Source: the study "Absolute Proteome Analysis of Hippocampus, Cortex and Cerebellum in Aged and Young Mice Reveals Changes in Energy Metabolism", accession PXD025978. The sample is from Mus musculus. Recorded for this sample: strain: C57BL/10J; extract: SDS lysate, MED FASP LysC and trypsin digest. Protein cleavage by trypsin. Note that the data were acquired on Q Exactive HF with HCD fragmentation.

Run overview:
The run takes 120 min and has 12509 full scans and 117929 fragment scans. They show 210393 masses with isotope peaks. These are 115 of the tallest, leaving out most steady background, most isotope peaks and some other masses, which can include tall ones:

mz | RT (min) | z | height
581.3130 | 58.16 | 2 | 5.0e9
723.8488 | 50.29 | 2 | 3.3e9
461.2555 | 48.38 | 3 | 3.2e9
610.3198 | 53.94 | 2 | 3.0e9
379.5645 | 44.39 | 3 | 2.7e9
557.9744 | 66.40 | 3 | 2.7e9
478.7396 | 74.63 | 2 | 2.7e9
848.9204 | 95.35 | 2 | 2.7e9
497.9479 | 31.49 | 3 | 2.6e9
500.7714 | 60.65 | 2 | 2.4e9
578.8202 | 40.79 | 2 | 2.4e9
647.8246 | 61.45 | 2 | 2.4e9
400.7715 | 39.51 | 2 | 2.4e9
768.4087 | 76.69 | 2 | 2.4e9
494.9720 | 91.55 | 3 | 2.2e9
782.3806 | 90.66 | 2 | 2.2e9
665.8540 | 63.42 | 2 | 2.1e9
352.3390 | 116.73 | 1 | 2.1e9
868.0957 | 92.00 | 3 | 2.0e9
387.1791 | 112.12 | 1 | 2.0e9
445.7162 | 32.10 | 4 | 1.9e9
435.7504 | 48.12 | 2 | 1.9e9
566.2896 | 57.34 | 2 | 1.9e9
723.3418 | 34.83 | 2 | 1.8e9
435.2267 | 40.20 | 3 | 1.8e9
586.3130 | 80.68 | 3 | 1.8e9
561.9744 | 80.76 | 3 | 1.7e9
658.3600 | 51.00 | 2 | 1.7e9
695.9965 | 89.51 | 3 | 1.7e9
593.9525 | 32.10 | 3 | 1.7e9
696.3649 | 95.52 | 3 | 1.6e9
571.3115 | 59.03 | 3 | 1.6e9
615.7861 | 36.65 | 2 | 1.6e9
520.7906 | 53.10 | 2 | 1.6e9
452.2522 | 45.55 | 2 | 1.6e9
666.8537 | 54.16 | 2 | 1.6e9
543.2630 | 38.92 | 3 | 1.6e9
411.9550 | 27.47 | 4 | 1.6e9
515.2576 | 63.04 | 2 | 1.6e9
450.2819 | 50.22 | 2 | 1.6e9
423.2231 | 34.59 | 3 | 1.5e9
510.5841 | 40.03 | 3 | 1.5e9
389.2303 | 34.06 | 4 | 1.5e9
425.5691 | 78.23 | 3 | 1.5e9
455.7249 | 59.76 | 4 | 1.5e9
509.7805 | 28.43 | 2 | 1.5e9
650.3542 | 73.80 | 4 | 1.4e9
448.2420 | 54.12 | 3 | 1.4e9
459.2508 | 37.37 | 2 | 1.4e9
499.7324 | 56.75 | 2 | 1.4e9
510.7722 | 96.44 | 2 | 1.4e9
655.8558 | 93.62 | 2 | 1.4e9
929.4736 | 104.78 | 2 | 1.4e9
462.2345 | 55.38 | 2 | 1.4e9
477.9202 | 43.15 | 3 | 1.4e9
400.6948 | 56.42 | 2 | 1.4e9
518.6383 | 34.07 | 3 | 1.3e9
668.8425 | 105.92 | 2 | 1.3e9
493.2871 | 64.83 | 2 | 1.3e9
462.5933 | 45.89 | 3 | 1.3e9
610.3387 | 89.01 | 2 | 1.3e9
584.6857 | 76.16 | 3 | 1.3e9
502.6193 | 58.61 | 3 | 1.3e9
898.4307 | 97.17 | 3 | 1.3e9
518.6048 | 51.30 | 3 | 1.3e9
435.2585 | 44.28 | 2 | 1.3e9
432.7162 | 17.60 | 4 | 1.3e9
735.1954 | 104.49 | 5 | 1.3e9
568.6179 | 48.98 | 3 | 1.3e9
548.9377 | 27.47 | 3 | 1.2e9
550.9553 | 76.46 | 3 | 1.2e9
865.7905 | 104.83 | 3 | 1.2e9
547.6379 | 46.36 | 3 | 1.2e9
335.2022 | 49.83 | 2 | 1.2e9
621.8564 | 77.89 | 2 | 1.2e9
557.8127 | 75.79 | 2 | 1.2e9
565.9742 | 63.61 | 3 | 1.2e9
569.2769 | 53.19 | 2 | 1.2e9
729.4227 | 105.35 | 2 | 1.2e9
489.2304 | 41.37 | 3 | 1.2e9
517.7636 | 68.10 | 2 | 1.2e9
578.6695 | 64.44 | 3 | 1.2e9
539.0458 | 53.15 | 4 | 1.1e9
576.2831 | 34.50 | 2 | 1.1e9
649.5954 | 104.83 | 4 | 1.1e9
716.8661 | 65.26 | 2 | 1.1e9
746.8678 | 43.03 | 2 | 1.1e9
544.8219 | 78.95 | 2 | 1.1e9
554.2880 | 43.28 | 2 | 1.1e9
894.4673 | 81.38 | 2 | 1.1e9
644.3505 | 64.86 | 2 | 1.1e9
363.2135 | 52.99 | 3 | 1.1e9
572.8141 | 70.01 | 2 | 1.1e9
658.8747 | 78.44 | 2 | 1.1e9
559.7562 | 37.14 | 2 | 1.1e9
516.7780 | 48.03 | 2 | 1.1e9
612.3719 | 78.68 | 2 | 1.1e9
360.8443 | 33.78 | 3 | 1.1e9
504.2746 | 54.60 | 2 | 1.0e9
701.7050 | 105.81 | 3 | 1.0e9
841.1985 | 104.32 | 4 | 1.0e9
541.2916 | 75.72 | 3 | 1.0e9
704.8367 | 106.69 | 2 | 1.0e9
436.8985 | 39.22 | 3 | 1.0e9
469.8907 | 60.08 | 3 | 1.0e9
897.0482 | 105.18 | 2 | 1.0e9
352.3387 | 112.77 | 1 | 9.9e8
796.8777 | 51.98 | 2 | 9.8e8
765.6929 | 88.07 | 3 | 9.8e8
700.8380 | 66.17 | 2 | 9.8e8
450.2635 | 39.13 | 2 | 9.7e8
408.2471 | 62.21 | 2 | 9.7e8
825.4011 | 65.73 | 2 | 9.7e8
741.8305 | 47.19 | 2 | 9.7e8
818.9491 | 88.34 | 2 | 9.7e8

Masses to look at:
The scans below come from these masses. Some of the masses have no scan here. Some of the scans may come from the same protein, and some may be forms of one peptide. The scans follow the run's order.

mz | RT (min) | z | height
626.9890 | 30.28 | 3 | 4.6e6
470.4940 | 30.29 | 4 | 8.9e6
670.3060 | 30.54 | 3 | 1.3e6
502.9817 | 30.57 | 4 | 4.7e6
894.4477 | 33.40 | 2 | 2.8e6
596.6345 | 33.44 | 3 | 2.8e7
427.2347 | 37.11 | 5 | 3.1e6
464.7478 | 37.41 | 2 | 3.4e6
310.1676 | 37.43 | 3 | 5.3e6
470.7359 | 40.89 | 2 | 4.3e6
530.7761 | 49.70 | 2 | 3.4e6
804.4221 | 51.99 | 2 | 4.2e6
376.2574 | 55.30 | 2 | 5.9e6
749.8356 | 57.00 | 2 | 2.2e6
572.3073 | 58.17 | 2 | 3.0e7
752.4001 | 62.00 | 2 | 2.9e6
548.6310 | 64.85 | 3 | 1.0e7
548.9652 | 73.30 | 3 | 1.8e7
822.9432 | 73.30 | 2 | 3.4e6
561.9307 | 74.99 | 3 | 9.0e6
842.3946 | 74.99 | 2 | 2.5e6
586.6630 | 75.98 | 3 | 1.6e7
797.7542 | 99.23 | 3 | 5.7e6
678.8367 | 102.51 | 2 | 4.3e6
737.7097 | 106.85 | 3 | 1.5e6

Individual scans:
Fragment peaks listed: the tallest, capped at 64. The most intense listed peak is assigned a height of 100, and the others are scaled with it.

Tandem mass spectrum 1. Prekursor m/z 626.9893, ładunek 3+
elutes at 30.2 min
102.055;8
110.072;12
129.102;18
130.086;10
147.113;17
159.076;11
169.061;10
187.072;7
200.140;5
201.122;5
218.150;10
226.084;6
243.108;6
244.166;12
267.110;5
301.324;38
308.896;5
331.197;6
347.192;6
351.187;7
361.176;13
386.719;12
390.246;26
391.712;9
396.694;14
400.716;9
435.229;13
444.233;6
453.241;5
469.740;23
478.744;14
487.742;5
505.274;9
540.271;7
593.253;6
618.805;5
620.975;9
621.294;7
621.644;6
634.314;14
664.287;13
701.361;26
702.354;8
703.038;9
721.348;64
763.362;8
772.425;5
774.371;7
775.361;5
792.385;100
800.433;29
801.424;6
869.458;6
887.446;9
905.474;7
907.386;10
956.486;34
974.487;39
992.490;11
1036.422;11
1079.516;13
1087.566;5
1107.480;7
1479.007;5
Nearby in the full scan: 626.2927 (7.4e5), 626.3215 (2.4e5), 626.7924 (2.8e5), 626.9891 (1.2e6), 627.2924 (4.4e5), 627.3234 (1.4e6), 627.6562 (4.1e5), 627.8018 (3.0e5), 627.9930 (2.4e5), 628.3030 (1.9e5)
Assigned peaks: {"147.11": "y1+", "390.25": "y3+", "505.27": "y4+", "634.31": "y5+", "721.35": "y6+", "361.18": "y6++", "792.39": "y7+", "396.69": "y7++", "905.47": "y8+", "453.24": "y8++", "992.49": "y9+", "1079.52": "y10+", "540.27": "y10++", "187.07": "b2+", "701.36": "b7+", "351.19": "b7++", "800.43": "b8+", "400.72": "b8++", "887.45": "b9+", "444.23": "b9++", "974.49": "b10+", "487.74": "b10++", "1087.57": "b11+", "129.10": "y1-H2O+", "130.09": "y1-NH3+", "774.37": "y7-H2O+", "775.36": "y7-NH3+", "169.06": "b2-H2O+", "391.71": "b8-H2O++", "869.46": "b9-H2O+", "435.23": "b9-H2O++", "956.49": "b10-H2O+", "478.74": "b10-H2O++", "102.06": "a1+", "159.08": "a2+", "620.98": "precursor-H2O+++", "201.12": "internal-VT"}
Assignment: EGRVTTGVSSIASEDSRK - firm

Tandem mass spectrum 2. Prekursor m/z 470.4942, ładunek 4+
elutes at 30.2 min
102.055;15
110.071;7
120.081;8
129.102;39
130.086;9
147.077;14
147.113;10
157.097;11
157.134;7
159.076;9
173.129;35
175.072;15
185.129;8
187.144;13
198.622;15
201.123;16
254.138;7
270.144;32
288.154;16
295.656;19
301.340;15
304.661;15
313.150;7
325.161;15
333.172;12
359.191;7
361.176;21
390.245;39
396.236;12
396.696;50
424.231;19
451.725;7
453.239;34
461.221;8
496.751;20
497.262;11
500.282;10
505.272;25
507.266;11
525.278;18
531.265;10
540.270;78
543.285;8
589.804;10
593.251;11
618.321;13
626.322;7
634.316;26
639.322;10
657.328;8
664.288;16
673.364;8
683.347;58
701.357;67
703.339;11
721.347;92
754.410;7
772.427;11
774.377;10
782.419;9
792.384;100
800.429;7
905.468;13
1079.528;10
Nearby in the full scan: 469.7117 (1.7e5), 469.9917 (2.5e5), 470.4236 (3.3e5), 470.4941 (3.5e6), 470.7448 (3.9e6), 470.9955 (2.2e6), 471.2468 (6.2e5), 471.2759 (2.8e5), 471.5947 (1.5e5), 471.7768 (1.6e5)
Same neutral mass as scan 1, at another charge and at about the same time. Shared peaks include that scan's y6+, y6++, y7+, y7++, y8+, y8++, y10+ and y10++.
Assigned peaks: {"147.11": "y1+", "390.25": "y3+", "505.27": "y4+", "634.32": "y5+", "721.35": "y6+", "361.18": "y6++", "792.38": "y7+", "396.70": "y7++", "905.47": "y8+", "453.24": "y8++", "496.75": "y9++", "1079.53": "y10+", "540.27": "y10++", "589.80": "y11++", "618.32": "y12++", "543.29": "b5+", "701.36": "b7+", "800.43": "b8+", "129.10": "y1-H2O+", "130.09": "y1-NH3+", "703.34": "y6-H2O+", "774.38": "y7-H2O+", "531.27": "y10-H2O++", "325.16": "b3-H2O+", "424.23": "b4-H2O+", "525.28": "b5-H2O+", "626.32": "b6-H2O+", "683.35": "b7-H2O+", "782.42": "b8-H2O+", "102.06": "a1+", "159.08": "a2+", "673.36": "a7+", "772.43": "a8+", "147.08": "internal-SS-CO", "157.10": "internal-GV", "157.13": "internal-IA-CO", "173.13": "internal-VT-CO", "175.07": "internal-SS", "185.13": "internal-IA", "201.12": "internal-VT", "270.14": "internal-SSI-H2O", "288.15": "internal-SSI", "359.19": "internal-VTTG"}
Assignment: EGRVTTGVSSIASEDSRK - firm

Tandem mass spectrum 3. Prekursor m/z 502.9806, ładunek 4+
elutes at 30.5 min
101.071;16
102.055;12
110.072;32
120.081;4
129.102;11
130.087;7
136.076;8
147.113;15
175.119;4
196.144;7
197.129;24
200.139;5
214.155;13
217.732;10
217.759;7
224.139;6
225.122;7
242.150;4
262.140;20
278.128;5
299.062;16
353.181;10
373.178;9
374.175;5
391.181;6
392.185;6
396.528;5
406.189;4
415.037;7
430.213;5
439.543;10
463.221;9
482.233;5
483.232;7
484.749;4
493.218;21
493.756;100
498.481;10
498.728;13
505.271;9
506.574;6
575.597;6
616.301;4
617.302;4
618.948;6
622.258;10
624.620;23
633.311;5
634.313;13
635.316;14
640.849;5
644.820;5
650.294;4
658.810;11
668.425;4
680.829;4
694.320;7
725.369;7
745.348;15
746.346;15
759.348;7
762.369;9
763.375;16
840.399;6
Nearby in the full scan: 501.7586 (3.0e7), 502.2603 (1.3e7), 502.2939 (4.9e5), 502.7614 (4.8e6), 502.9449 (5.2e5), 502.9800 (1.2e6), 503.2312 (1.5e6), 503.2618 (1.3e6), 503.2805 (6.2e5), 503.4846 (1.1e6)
Assigned peaks: {"175.12": "y1+", "278.13": "y2+", "406.19": "y3+", "493.22": "y4+", "622.26": "y5+", "575.60": "y14+++", "624.62": "y15+++", "396.53": "b9+++", "658.81": "b10++", "439.54": "b10+++", "463.22": "b11+++", "650.29": "b10-NH3++", "498.48": "precursor-H2O++++", "498.73": "precursor-NH3++++", "101.07": "Q immonium", "102.06": "E immonium", "110.07": "H immonium", "120.08": "F immonium"}
Assignment: HFSTRRSWEEAESQCR - firm

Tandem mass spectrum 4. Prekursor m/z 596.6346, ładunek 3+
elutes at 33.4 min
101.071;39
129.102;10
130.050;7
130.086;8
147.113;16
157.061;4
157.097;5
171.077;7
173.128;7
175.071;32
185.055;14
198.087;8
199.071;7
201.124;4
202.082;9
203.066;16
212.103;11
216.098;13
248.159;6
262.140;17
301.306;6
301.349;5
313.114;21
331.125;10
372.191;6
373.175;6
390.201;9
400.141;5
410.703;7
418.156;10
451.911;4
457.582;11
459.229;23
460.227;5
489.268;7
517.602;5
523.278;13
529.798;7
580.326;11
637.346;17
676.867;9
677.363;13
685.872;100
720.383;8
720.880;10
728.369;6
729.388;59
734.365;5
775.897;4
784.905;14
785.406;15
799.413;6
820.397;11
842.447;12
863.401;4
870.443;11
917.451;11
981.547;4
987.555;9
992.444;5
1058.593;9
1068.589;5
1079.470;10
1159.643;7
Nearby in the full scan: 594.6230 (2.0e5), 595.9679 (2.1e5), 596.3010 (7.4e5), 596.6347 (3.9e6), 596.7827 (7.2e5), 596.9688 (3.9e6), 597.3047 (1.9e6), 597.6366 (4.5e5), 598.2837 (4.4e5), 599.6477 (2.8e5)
Assigned peaks: {"147.11": "y1+", "262.14": "y2+", "390.20": "y3+", "489.27": "y4+", "987.56": "y8+", "1058.59": "y9+", "529.80": "y9++", "1159.64": "y10+", "580.33": "y10++", "637.35": "y11++", "685.87": "y12++", "729.39": "y13++", "203.07": "b2+", "331.13": "b3+", "418.16": "b4+", "129.10": "y1-H2O+", "130.09": "y1-NH3+", "372.19": "y3-H2O+", "373.18": "y3-NH3+", "676.87": "y12-H2O++", "677.36": "y12-NH3++", "720.38": "y13-H2O++", "720.88": "y13-NH3++", "784.91": "y14-NH3++", "185.06": "b2-H2O+", "313.11": "b3-H2O+", "175.07": "a2+", "198.09": "internal-SQ-H2O", "212.10": "internal-PN", "216.10": "internal-SQ", "101.07": "Q immonium", "785.41": "y14-NH3++ isotope"}
Assignment: DSQSPNTATQRIVQDK - firm

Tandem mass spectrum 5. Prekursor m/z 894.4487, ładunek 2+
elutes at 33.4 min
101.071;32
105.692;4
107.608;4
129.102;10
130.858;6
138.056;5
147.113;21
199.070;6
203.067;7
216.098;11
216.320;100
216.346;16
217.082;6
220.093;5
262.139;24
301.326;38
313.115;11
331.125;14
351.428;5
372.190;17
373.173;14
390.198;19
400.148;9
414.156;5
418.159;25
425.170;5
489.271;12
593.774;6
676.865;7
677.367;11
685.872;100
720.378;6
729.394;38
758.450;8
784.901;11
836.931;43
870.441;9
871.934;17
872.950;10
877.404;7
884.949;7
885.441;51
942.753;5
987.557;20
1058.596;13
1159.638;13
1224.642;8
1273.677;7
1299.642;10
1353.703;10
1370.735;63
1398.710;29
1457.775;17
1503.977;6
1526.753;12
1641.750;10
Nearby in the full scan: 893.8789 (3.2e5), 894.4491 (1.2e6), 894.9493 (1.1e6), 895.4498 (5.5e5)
Same neutral mass as scan 4, in a different charge state and at about the same time. Shared peaks include that scan's y2+, y3+, y4+, y8+, y9+, y10+, y12++ and y13++.
Assigned peaks: {"147.11": "y1+", "262.14": "y2+", "390.20": "y3+", "489.27": "y4+", "758.45": "y6+", "987.56": "y8+", "1058.60": "y9+", "1159.64": "y10+", "1273.68": "y11+", "1370.74": "y12+", "685.87": "y12++", "1457.78": "y13+", "729.39": "y13++", "836.93": "y15++", "203.07": "b2+", "331.13": "b3+", "418.16": "b4+", "593.77": "b11++", "1299.64": "b12+", "1398.71": "b13+", "1526.75": "b14+", "129.10": "y1-H2O+", "372.19": "y3-H2O+", "373.17": "y3-NH3+", "1353.70": "y12-NH3+", "676.87": "y12-H2O++", "677.37": "y12-NH3++", "720.38": "y13-H2O++", "784.90": "y14-NH3++", "313.12": "b3-H2O+", "400.15": "b4-H2O+", "885.44": "precursor-H2O++", "216.10": "internal-SQ", "101.07": "Q immonium"}
Assignment: DSQSPNTATQRIVQDK - firm

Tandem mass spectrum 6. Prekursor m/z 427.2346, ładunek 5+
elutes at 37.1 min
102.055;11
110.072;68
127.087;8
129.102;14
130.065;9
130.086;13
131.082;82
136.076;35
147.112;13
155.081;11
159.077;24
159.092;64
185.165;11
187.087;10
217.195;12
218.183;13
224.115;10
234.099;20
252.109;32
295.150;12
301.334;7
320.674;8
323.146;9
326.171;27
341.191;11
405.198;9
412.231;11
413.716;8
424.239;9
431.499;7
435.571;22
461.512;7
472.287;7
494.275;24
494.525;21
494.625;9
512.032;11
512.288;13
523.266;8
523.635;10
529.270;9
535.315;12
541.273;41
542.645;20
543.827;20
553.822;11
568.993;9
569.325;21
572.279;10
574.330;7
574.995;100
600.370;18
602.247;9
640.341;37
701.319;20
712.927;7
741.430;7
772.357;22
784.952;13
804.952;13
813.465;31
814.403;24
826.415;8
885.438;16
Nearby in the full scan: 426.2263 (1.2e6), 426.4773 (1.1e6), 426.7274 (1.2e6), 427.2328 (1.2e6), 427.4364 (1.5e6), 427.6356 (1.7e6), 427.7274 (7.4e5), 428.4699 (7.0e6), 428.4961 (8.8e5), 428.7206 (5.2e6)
Assigned peaks: {"543.83": "y10++", "600.37": "y11++", "712.93": "y13++", "741.43": "y14++", "494.63": "y14+++", "784.95": "y15++", "523.64": "y15+++", "813.47": "y16++", "542.65": "y16+++", "575.00": "y17+++", "159.08": "b2+", "535.32": "y10-NH3++", "804.95": "y16-NH3++", "131.08": "a2+", "252.11": "internal-GGH", "323.15": "internal-AGGH", "110.07": "H immonium"}
Assignment: SAGGHPGSGPQLGTGRGTLRLR - good

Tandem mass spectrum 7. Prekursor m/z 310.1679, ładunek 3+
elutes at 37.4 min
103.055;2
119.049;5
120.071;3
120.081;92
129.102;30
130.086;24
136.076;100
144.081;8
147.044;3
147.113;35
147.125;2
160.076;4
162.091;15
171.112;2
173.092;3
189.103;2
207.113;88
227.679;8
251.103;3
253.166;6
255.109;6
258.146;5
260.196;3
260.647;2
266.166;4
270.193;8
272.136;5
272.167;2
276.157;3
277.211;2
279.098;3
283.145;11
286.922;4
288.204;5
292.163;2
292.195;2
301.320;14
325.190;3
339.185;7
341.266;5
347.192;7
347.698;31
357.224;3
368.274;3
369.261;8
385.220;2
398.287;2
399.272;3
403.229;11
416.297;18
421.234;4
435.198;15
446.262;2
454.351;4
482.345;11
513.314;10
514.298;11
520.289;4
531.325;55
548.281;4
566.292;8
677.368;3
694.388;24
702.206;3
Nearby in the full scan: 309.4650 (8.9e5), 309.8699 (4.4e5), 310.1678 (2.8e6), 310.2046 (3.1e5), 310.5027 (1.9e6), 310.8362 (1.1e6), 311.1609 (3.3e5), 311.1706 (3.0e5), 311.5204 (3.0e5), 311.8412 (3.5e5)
Assigned peaks: {"147.11": "y1+", "260.20": "y2+", "416.30": "y3+", "531.33": "y4+", "266.17": "y4++", "694.39": "y5+", "347.70": "y5++", "421.23": "y6++", "129.10": "y1-H2O+", "130.09": "y1-NH3+", "398.29": "y3-H2O+", "399.27": "y3-NH3+", "513.31": "y4-H2O+", "514.30": "y4-NH3+", "677.37": "y5-NH3+", "339.19": "y5-NH3++", "207.11": "a2+", "251.10": "internal-YD-CO", "270.19": "internal-RI", "272.14": "internal-DR", "279.10": "internal-YD", "385.22": "internal-DRI", "435.20": "internal-YDR", "548.28": "internal-YDRI", "120.08": "F immonium", "136.08": "Y immonium"}
Assignment: SFYDRIK - firm

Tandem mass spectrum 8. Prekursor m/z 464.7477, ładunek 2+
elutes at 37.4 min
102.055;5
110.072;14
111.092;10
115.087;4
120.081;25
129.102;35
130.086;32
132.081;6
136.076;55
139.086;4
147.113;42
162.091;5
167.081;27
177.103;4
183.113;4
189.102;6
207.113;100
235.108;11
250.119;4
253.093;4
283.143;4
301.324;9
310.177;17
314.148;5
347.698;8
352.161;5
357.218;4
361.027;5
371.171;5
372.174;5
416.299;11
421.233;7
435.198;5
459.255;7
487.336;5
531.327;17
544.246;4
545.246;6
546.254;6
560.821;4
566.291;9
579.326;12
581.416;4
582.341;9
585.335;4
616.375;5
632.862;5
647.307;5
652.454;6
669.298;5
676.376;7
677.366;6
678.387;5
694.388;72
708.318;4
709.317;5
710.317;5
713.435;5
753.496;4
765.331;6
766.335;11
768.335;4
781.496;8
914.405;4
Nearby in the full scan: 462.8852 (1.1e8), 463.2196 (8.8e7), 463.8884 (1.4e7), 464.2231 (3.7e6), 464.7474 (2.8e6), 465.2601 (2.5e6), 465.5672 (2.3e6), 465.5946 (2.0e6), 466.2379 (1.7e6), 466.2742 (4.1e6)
The same neutral mass as scan 7, in a different charge state and at about the same time. The peaks in common include that scan's y1+, y3+, y4+, y5+, y5++ and y6++.
Assigned peaks: {"147.11": "y1+", "416.30": "y3+", "531.33": "y4+", "694.39": "y5+", "347.70": "y5++", "421.23": "y6++", "235.11": "b2+", "669.30": "b5+", "129.10": "y1-H2O+", "130.09": "y1-NH3+", "676.38": "y5-H2O+", "677.37": "y5-NH3+", "207.11": "a2+", "435.20": "internal-YDR", "120.08": "F immonium", "136.08": "Y immonium"}
Assignment: SFYDRIK - firm

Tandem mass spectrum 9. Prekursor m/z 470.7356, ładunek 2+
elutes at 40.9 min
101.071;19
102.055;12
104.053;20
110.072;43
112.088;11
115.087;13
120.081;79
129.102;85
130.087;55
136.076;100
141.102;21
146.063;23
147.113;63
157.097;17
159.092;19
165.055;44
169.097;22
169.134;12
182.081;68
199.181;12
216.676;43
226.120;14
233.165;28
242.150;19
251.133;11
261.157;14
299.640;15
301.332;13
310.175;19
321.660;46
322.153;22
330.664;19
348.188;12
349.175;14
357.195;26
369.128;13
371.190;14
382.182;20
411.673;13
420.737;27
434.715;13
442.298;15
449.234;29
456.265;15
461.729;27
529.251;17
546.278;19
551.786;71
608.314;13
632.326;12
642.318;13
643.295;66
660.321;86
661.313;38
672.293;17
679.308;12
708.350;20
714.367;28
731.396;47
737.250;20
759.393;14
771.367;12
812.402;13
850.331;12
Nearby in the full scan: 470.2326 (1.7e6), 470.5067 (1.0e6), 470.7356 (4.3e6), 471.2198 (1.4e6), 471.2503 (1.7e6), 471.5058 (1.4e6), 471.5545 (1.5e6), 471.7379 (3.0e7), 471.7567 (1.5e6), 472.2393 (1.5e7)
Assigned peaks: {"182.08": "y1+", "812.40": "y6+", "546.28": "b4+", "660.32": "b5+", "330.66": "b5++", "759.39": "b6+", "382.18": "b3-NH3+", "529.25": "b4-NH3+", "643.30": "b5-NH3+", "321.66": "b5-H2O++", "322.15": "b5-NH3++", "371.19": "b6-H2O++", "101.07": "a1+", "632.33": "a5+", "731.40": "a6+", "461.73": "precursor-H2O++", "112.09": "R-NH3 immonium", "120.08": "F immonium", "136.08": "Y immonium"}
Assignment: QNRFNVY - good

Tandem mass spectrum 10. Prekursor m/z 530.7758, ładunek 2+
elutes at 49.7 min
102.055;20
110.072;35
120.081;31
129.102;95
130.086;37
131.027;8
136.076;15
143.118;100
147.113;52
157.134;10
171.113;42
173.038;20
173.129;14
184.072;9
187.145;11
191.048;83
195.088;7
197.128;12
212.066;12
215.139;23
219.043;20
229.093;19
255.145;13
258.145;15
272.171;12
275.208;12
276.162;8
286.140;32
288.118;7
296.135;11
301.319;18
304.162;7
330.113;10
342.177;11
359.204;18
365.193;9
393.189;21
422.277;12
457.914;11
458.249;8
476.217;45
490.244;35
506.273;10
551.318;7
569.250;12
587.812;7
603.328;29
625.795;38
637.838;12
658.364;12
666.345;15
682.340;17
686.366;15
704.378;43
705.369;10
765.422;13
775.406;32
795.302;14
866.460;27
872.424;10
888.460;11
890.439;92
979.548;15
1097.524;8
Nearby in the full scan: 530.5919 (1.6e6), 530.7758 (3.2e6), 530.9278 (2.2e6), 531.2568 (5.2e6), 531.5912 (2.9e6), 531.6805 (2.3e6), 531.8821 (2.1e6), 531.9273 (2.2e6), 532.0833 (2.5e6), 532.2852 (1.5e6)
Assigned peaks: {"272.17": "y2+", "359.20": "y3+", "490.24": "y4+", "603.33": "y5+", "704.38": "y6+", "775.41": "y7+", "890.44": "y8+", "171.11": "b2+", "286.14": "b3+", "255.15": "y2-NH3+", "342.18": "y3-NH3+", "686.37": "y6-H2O+", "872.42": "y8-H2O+", "143.12": "a2+", "258.15": "a3+", "288.12": "internal-DAT"}
Assignment: AVDATLMSPR - firm
Probable second peptide in the scan: DCPTGHLTVDEFKK, charge 3, m/z 530.59; its peaks: y1+ 147.11, b2+ 219.04, y2+ 275.21, y3+ 422.28, y4+ 551.32, y5+ 666.35, y7+ 866.46, y8+ 979.55

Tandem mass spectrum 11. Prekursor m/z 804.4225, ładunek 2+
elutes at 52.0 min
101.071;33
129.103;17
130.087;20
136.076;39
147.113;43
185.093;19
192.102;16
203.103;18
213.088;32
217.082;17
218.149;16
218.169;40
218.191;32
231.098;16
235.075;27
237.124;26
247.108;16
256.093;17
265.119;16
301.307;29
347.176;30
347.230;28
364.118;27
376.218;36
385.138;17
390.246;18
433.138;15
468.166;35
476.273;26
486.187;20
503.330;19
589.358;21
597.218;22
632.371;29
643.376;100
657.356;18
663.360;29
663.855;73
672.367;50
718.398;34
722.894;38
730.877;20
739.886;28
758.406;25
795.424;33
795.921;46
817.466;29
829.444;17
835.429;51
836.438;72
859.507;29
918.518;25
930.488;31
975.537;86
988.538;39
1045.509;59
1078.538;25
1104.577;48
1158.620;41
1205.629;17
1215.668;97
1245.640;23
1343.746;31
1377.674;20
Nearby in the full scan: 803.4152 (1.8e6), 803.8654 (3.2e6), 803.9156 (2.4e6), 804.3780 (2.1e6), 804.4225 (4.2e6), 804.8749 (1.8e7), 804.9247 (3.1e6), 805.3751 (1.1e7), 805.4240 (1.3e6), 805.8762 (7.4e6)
Assigned peaks: {"147.11": "y1+", "390.25": "y3+", "503.33": "y4+", "632.37": "y5+", "859.51": "y7+", "988.54": "y8+", "1215.67": "y11+", "672.37": "y12++", "722.89": "y13++", "265.12": "b2+", "129.10": "y1-H2O+", "130.09": "y1-NH3+", "663.36": "y12-H2O++", "663.86": "y12-NH3++", "247.11": "b2-H2O+", "237.12": "a2+", "795.42": "precursor-H2O++", "101.07": "Q immonium", "136.08": "Y immonium", "795.92": "precursor-H2O++ isotope"}
Assignment: YTQGGLENLELSRK - firm
Probable second peptide in the scan: ETDGTEGTVEIETVK, charge 2, m/z 804.39; its peaks: b2+ 231.10, y3+ 347.23, y4+ 476.27, y5+ 589.36, y6+ 718.40, y7+ 817.47, y8+ 918.52, y9+ 975.54, y10+ 1104.58, y11+ 1205.63, y13+ 1377.67

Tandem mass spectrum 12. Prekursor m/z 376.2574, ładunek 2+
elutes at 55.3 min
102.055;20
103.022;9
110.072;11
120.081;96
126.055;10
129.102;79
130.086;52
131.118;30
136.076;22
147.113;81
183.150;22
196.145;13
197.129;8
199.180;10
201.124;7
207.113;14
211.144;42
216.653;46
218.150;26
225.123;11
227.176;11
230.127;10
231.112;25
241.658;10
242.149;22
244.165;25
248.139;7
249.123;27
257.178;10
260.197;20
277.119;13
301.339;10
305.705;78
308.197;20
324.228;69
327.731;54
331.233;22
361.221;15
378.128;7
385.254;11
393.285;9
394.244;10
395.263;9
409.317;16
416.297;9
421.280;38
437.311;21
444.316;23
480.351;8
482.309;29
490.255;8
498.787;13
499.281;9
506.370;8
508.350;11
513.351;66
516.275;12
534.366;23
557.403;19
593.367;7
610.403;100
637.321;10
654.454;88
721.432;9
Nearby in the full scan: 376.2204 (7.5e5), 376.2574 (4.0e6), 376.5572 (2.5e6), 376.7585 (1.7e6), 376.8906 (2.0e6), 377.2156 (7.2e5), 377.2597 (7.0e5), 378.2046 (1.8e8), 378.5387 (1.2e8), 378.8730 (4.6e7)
Assigned peaks: {"147.11": "y1+", "218.15": "y2+", "331.23": "y3+", "654.45": "y6+", "327.73": "y6++", "211.14": "b2+", "324.23": "b3+", "421.28": "b4+", "534.37": "b5+", "129.10": "y1-H2O+", "130.09": "y1-NH3+", "201.12": "y2-NH3+", "183.15": "a2+", "393.29": "a4+", "506.37": "a5+", "395.26": "internal-IPLA", "437.31": "internal-LIPL"}
Assignment: PLIPLAK - tentative; alternatively LPIPLAK - speculative

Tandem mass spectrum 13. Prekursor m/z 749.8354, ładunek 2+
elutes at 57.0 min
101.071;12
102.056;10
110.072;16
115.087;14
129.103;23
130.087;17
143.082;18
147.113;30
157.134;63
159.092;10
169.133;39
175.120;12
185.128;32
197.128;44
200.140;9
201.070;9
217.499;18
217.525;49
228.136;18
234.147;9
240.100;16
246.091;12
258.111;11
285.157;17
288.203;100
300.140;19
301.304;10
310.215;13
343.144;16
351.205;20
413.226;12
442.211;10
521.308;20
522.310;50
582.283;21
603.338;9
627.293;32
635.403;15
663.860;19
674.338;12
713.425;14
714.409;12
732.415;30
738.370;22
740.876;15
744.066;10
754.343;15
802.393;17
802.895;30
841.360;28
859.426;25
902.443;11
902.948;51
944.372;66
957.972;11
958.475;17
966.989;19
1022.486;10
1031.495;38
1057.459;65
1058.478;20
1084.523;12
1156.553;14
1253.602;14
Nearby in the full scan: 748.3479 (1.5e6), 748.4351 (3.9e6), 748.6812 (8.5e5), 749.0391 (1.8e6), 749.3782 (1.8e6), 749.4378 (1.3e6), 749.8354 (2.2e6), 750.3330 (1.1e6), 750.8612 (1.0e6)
Assigned peaks: {"147.11": "y1+", "234.15": "y2+", "582.28": "y5+", "754.34": "y7+", "841.36": "y8+", "944.37": "y9+", "1057.46": "y10+", "1156.55": "y11+", "1253.60": "y12+", "627.29": "y12++", "143.08": "b2+", "246.09": "b3+", "343.14": "b4+", "442.21": "b5+", "129.10": "y1-H2O+", "130.09": "y1-NH3+", "115.09": "a2+", "300.14": "internal-CPV", "310.22": "internal-PVL", "101.07": "Q immonium"}
Assignment: AACPVLCSGN[+0.9840]GQYSK - good

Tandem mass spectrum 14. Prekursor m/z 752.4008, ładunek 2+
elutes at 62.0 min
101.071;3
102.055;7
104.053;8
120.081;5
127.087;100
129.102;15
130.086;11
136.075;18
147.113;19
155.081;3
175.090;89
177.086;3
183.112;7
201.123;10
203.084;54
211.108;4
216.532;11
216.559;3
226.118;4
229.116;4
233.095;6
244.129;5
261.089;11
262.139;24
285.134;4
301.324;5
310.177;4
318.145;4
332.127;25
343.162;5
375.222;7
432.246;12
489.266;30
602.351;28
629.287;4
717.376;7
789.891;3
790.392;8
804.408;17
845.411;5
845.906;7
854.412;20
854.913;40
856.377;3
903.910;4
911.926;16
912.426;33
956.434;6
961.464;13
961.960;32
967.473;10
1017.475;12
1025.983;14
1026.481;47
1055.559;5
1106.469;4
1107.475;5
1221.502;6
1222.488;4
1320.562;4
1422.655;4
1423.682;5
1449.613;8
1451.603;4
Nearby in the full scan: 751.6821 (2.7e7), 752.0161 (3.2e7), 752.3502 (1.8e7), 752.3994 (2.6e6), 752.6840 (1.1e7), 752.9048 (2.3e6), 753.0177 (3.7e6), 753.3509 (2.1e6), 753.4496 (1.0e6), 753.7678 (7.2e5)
Assigned peaks: {"147.11": "y1+", "310.18": "y2+", "1055.56": "y9+", "129.10": "y1-H2O+", "130.09": "y1-NH3+", "318.15": "b3-H2O+", "101.07": "Q immonium", "120.08": "F immonium", "136.08": "Y immonium"}
Assignment: TSFLGTGRQVFYK - good
Probable second peptide in the scan: AMEVDERPTEQYSDIGGLDK, charge 3, m/z 751.68; its peaks: b2+ 203.08, y2+ 262.14, b3+ 332.13, y3+ 375.22, y4+ 432.25, y5+ 489.27, y6+ 602.35, y7+ 717.38, y8+ 804.41, y9+ 967.47

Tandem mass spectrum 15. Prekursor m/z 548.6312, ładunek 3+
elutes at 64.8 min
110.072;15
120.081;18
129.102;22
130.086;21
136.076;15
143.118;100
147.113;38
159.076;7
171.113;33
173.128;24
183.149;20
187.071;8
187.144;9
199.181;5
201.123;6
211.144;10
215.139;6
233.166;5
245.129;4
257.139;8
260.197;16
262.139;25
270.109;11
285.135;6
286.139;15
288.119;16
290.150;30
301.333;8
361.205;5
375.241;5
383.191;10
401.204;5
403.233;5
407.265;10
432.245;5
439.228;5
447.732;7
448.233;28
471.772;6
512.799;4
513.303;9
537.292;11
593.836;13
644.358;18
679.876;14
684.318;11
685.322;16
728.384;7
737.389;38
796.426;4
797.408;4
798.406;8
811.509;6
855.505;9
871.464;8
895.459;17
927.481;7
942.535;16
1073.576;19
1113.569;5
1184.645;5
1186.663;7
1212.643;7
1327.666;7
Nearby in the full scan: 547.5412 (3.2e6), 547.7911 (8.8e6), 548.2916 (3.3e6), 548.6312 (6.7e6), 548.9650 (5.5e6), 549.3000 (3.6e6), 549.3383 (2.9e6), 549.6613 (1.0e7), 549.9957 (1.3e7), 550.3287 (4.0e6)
Relative to scan 10, this peptide measures about 583.33 Da heavier. Shared peaks include that scan's b2+ and b3+. Shifted by that mass: scan 10's y2+ to 855.51 (y8+ here), y3+ to 942.54 (y9+ here), y4+ to 1073.58 (y10+ here), y5+ to 1186.66 (y11+ here).
Assigned peaks: {"147.11": "y1+", "262.14": "y2+", "361.21": "y3+", "432.25": "y4+", "855.51": "y8+", "942.54": "y9+", "471.77": "y9++", "1073.58": "y10+", "537.29": "y10++", "1186.66": "y11+", "593.84": "y11++", "644.36": "y12++", "679.88": "y13++", "737.39": "y14++", "171.11": "b2+", "286.14": "b3+", "1212.64": "b12+", "129.10": "y1-H2O+", "130.09": "y1-NH3+", "728.38": "y14-H2O++", "143.12": "a2+", "1184.65": "a12+", "159.08": "internal-DA-CO", "187.07": "internal-DA", "187.14": "internal-TL-CO", "215.14": "internal-TL", "270.11": "internal-DAT-H2O", "288.12": "internal-DAT", "401.20": "internal-DATL"}
Assignment: AVDATLMSPRGIAVDK - firm

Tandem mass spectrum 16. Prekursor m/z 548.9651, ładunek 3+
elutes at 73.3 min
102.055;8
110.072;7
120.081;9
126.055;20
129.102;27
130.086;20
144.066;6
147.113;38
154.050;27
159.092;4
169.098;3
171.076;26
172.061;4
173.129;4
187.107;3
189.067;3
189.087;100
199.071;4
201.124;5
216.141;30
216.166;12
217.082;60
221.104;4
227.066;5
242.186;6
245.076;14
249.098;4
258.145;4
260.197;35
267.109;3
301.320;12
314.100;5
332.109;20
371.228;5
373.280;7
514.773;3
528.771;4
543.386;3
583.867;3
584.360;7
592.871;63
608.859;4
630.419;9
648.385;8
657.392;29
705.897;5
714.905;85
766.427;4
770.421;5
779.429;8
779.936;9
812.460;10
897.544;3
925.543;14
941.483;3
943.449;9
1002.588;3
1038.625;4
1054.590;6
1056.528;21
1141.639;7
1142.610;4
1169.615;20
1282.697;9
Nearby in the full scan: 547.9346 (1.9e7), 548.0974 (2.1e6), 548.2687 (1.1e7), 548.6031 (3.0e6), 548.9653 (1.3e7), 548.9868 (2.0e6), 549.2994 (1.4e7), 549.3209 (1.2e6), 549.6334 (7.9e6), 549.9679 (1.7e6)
Assigned peaks: {"147.11": "y1+", "260.20": "y2+", "373.28": "y3+", "543.39": "y5+", "630.42": "y6+", "592.87": "y11++", "657.39": "y12++", "714.91": "y13++", "779.43": "y14++", "217.08": "b2+", "332.11": "b3+", "129.10": "y1-H2O+", "130.09": "y1-NH3+", "242.19": "y2-H2O+", "583.87": "y11-H2O++", "584.36": "y11-NH3++", "648.39": "y12-H2O++", "705.90": "y13-H2O++", "770.42": "y14-H2O++", "199.07": "b2-H2O+", "314.10": "b3-H2O+", "189.09": "a2+", "173.13": "internal-SL-CO", "201.12": "internal-SL", "227.07": "internal-ED-H2O", "245.08": "internal-ED", "258.15": "internal-LSG", "371.23": "internal-LSGL", "102.06": "E immonium", "779.94": "y14++ isotope"}
Assignment: SEDEPTRSLSGLILK - firm

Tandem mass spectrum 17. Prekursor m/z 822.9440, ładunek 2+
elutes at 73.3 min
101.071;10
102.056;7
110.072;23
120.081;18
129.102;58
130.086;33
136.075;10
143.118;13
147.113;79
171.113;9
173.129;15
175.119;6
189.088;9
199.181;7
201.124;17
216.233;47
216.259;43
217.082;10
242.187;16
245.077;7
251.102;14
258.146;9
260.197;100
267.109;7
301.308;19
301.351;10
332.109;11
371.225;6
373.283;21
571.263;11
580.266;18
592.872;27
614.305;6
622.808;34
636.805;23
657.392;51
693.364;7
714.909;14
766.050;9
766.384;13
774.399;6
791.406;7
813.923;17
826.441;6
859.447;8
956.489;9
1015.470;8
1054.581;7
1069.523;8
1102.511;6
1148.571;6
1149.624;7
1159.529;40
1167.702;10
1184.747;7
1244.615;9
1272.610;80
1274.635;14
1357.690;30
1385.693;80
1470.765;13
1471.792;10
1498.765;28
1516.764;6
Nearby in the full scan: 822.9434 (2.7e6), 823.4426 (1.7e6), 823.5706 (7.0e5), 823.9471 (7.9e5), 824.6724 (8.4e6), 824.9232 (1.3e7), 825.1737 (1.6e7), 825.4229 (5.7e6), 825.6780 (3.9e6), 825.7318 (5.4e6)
The same neutral mass as scan 16, in a different charge state and at about the same time. The peaks in common include that scan's b2+, b3+, y1+, y2+, y3+, y11++, y12++ and y13++.
Assigned peaks: {"147.11": "y1+", "260.20": "y2+", "373.28": "y3+", "1184.75": "y11+", "592.87": "y11++", "657.39": "y12++", "714.91": "y13++", "217.08": "b2+", "332.11": "b3+", "1015.47": "b9+", "1102.51": "b10+", "1159.53": "b11+", "580.27": "b11++", "1272.61": "b12+", "636.81": "b12++", "1385.69": "b13+", "1498.77": "b14+", "129.10": "y1-H2O+", "130.09": "y1-NH3+", "242.19": "y2-H2O+", "1167.70": "y11-NH3+", "571.26": "b11-H2O++", "189.09": "a2+", "1244.62": "a12+", "1357.69": "a13+", "143.12": "internal-GL-CO", "171.11": "internal-GL", "173.13": "internal-SL-CO", "201.12": "internal-SL", "245.08": "internal-ED", "258.15": "internal-LSG", "102.06": "E immonium"}
Assignment: SEDEPTRSLSGLILK - firm

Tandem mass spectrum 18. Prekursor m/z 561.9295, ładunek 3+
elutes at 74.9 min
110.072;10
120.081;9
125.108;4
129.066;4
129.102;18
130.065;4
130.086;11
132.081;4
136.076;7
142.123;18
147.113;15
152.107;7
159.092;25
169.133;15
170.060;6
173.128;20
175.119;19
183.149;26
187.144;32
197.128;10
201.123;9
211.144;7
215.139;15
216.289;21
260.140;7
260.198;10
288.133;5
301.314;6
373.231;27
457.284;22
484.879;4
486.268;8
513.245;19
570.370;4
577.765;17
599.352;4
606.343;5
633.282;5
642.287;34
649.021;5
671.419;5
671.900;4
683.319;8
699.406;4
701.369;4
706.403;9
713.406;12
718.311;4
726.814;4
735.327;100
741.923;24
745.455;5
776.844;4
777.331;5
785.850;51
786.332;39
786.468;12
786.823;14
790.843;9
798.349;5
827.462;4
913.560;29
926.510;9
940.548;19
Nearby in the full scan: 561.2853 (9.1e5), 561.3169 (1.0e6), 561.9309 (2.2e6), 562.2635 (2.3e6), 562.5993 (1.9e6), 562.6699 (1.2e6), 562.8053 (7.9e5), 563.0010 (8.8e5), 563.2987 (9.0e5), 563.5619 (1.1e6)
Assigned peaks: {"175.12": "y1+", "683.32": "y5+", "798.35": "y6+", "513.25": "y8++", "577.77": "y9++", "642.29": "y10++", "735.33": "y11++", "785.85": "y12++", "215.14": "b2+", "633.28": "y10-H2O++", "726.81": "y11-NH3++", "776.84": "y12-H2O++", "777.33": "y12-NH3++", "197.13": "b2-H2O+", "187.14": "a2+", "260.14": "internal-TW-CO", "288.13": "internal-TW", "136.08": "Y immonium", "159.09": "W immonium"}
Assignment: LTWEEARDYCLER - firm

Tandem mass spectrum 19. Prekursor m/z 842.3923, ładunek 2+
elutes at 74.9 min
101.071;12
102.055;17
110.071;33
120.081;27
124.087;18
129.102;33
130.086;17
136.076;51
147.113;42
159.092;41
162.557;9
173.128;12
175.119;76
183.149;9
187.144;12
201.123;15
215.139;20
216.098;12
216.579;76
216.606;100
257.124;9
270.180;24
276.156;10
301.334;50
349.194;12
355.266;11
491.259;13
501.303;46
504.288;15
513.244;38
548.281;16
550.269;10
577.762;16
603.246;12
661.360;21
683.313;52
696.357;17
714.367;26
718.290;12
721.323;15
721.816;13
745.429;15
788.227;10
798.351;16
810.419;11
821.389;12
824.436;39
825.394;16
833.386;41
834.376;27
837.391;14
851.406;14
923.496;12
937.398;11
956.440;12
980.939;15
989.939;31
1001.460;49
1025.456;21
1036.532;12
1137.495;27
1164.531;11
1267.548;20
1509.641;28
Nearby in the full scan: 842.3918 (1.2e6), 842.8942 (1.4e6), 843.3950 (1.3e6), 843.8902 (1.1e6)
The same neutral mass as scan 18, at another charge and at about the same time. Recurring here: scan 18's b2+, y1+, y5+, y6+, y8++ and y9++.
Assigned peaks: {"175.12": "y1+", "683.31": "y5+", "798.35": "y6+", "513.24": "y8++", "577.76": "y9++", "215.14": "b2+", "1001.46": "b8+", "1164.53": "b9+", "1267.55": "b10+", "1509.64": "b12+", "1137.50": "y9-NH3+", "187.14": "a2+", "833.39": "precursor-H2O++", "102.06": "E immonium", "136.08": "Y immonium", "159.09": "W immonium"}
Assignment: LTWEEARDYCLER - firm

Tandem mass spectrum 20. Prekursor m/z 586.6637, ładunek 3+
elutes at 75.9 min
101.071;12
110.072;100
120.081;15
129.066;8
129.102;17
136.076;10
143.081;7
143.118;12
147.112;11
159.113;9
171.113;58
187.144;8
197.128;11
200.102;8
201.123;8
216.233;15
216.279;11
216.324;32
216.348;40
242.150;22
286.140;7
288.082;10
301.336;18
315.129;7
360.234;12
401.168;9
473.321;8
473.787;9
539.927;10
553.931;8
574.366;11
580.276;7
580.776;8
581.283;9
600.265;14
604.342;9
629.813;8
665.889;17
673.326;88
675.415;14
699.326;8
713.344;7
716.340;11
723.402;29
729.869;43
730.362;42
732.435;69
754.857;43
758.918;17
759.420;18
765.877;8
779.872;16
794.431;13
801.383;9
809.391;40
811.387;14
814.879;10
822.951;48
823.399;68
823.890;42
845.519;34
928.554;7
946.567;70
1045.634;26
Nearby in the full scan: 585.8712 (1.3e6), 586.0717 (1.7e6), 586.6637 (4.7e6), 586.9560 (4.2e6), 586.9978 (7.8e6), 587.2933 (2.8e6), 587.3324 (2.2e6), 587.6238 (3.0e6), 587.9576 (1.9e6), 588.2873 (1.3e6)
Assigned peaks: {"147.11": "y1+", "360.23": "y3+", "473.32": "y4+", "574.37": "y5+", "675.42": "y6+", "732.44": "y7+", "845.52": "y8+", "946.57": "y9+", "473.79": "y9++", "1045.63": "y10+", "665.89": "y13++", "723.40": "y14++", "758.92": "y15++", "794.43": "y16++", "822.95": "y17++", "171.11": "b2+", "242.15": "b3+", "600.27": "b7+", "713.34": "b8+", "129.10": "y1-H2O+", "928.55": "y9-H2O+", "143.12": "a2+", "200.10": "internal-GAA", "286.14": "internal-GDL", "288.08": "internal-DGD", "315.13": "internal-GAAD", "401.17": "internal-DGDL", "759.42": "y15++ isotope"}
Assignment: IGAADGDLVTLGTTIGRK - firm

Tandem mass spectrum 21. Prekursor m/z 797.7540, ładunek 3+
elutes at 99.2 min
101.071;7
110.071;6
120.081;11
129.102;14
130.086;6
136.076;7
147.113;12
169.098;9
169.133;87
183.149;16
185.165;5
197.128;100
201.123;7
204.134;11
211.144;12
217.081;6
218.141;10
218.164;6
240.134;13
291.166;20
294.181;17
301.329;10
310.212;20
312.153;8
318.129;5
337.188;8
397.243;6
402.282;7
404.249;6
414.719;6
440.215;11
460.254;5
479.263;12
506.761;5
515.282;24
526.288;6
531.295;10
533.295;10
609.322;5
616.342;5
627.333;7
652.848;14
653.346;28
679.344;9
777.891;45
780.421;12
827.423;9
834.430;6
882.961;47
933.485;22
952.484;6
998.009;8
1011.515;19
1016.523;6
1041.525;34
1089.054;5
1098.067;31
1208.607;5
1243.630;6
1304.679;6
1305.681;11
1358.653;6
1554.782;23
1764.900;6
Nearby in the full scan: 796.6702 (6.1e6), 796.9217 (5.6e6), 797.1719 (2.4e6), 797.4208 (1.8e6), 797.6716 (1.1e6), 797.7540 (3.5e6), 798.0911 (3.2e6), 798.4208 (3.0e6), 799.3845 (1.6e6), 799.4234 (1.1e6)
Assigned peaks: {"147.11": "y1+", "204.13": "y2+", "291.17": "y3+", "404.25": "y4+", "533.30": "y5+", "1243.63": "y10+", "1358.65": "y11+", "1554.78": "y13+", "777.89": "y13++", "834.43": "y14++", "1764.90": "y15+", "882.96": "y15++", "933.49": "y16++", "998.01": "y17++", "1041.53": "y18++", "1098.07": "y19++", "197.13": "b2+", "310.21": "b3+", "397.24": "b4+", "526.29": "b5+", "627.33": "b6+", "129.10": "y1-H2O+", "130.09": "y1-NH3+", "515.28": "y5-H2O+", "1089.05": "y19-H2O++", "609.32": "b6-H2O+", "169.13": "a2+", "183.15": "internal-PL-CO", "201.12": "internal-IS", "211.14": "internal-PL", "217.08": "internal-SE", "312.15": "internal-PVD", "318.13": "internal-SET", "136.08": "Y immonium"}
Assignment: PVISETPLPVDLYRYDEISGK - firm

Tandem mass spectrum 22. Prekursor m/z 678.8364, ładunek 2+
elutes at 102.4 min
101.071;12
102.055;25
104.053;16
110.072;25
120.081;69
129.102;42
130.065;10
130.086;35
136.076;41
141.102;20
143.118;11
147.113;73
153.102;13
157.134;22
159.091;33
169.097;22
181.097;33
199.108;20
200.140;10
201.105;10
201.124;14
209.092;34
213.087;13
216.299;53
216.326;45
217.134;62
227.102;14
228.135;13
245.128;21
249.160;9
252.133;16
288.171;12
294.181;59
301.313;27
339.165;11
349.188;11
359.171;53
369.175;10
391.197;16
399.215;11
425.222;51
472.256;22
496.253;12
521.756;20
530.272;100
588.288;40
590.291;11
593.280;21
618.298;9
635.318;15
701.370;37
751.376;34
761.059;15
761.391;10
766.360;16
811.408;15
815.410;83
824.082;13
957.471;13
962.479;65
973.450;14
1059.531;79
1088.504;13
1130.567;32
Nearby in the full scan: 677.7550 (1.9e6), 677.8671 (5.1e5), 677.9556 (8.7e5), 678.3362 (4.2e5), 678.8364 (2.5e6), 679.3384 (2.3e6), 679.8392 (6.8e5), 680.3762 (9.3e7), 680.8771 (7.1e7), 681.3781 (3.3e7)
Assigned peaks: {"147.11": "y1+", "294.18": "y2+", "425.22": "y3+", "588.29": "y4+", "701.37": "y5+", "815.41": "y6+", "962.48": "y7+", "1059.53": "y8+", "530.27": "y8++", "1130.57": "y9+", "227.10": "b2+", "129.10": "y1-H2O+", "130.09": "y1-NH3+", "521.76": "y8-NH3++", "209.09": "b2-H2O+", "751.38": "b7-H2O+", "102.06": "a1+", "199.11": "a2+", "141.10": "internal-PA-CO", "169.10": "internal-PA", "200.14": "internal-NL-CO", "217.13": "internal-PF-CO", "228.14": "internal-NL", "245.13": "internal-PF", "359.17": "internal-PFN", "391.20": "internal-NLY", "472.26": "internal-PFNL", "635.32": "internal-PFNLY", "766.36": "internal-PFNLYM", "104.05": "M immonium", "120.08": "F immonium", "136.08": "Y immonium"}
Assignment: EPAPFNLYMFK - firm

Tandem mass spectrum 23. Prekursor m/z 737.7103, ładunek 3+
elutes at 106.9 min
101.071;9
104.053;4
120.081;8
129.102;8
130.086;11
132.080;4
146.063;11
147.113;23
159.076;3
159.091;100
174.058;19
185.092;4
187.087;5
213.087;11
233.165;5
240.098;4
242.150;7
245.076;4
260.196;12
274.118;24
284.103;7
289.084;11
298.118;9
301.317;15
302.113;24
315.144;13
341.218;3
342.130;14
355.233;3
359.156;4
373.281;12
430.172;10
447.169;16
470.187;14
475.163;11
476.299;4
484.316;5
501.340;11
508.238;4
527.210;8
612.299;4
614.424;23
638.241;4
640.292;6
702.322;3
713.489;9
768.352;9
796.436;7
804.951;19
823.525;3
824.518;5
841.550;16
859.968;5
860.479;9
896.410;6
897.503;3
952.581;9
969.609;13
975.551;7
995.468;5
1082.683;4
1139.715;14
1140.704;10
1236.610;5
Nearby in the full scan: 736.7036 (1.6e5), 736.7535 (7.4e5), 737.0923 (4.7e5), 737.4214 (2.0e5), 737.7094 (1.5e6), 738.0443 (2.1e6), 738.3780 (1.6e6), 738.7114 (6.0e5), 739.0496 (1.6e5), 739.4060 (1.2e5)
Assigned peaks: {"147.11": "y1+", "260.20": "y2+", "373.28": "y3+", "501.34": "y4+", "614.42": "y5+", "713.49": "y6+", "841.55": "y7+", "969.61": "y8+", "1082.68": "y9+", "1139.72": "y10+", "804.95": "y14++", "174.06": "b1+", "289.08": "b2+", "475.16": "b3+", "129.10": "y1-H2O+", "130.09": "y1-NH3+", "484.32": "y4-NH3+", "824.52": "y7-NH3+", "952.58": "y8-NH3+", "796.44": "y14-NH3++", "859.97": "y15-H2O++", "146.06": "a1+", "447.17": "a3+", "185.09": "internal-PD-CO", "213.09": "internal-PD", "242.15": "internal-LQ", "245.08": "internal-DE", "274.12": "internal-DW-CO", "302.11": "internal-DW", "315.14": "internal-WQ", "341.22": "internal-QVL", "342.13": "internal-PDE", "355.23": "internal-LQL", "430.17": "internal-DWQ", "470.19": "internal-QPDE", "527.21": "internal-PDEQG", "640.29": "internal-PDEQGL", "101.07": "Q immonium", "104.05": "M immonium", "159.09": "W immonium"}
Assignment: [+42.0106]-MDWQPDEQGLQQVLQLLK - firm

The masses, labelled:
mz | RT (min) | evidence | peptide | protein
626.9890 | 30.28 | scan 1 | EGRVTTGVSSIASEDSRK | Tenm2
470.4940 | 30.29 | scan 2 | EGRVTTGVSSIASEDSRK | Tenm2
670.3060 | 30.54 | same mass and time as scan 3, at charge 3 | HFSTRRSWEEAESQCR | Bcan
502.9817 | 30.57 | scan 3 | HFSTRRSWEEAESQCR | Bcan
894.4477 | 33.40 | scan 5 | DSQSPNTATQRIVQDK | Tnpo2
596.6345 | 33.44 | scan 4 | DSQSPNTATQRIVQDK | Tnpo2
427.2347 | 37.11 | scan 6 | SAGGHPGSGPQLGTGRGTLRLR | Gipc1
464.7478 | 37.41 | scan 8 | SFYDRIK | Tenm2 (or a close relative)
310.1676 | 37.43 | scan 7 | SFYDRIK | Tenm2 (or a close relative)
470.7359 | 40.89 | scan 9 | QNRFNVY | Bcan
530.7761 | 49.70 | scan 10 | AVDATLMSPR | Tenm2
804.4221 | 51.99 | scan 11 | YTQGGLENLELSRK | Emc2
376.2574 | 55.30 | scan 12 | PLIPLAK (uncertain) | -
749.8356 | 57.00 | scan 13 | AACPVLCSGN[+0.9840]GQYSK | Tenm2 (or a close relative)
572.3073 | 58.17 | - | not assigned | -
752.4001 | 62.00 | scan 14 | TSFLGTGRQVFYK | Tenm2
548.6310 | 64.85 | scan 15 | AVDATLMSPRGIAVDK | Tenm2
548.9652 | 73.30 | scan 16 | SEDEPTRSLSGLILK | Tnpo2 (or a close relative)
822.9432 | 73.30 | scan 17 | SEDEPTRSLSGLILK | Tnpo2 (or a close relative)
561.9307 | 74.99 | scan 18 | LTWEEARDYCLER | Bcan
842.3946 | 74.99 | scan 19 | LTWEEARDYCLER | Bcan
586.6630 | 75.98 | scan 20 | IGAADGDLVTLGTTIGRK | Tenm2
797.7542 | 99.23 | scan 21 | PVISETPLPVDLYRYDEISGK | Tenm2
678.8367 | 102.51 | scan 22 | EPAPFNLYMFK | Tenm2
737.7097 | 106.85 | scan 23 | [+42.0106]-MDWQPDEQGLQQVLQLLK | Tnpo2

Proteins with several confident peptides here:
- Scans 1, 2, 7, 8, 10, 13, 14, 15, 20, 21 and 22: 9 peptides of Teneurin-2 (Tenm2, Q9WTS5). These scans cover residues 605-619, 891-897, 1340-1355, 1999-2011, 2095-2115, 2441-2451, 2568-2585 and 2614-2631 of its 2764 residues. 2 of the peptides could also come from a close relative.
- Scans 3, 9, 18 and 19: 3 peptides of Brevican core protein (Bcan, Q61361). These scans cover residues 267-279, 344-350 and 678-693 of its 883 residues.
- Scans 4, 5, 16, 17 and 23: 3 peptides of Transportin-2 (Tnpo2, Q99LG2). These scans cover residues 1-34 and 57-71 of its 887 residues. 1 of the peptides could also come from a close relative.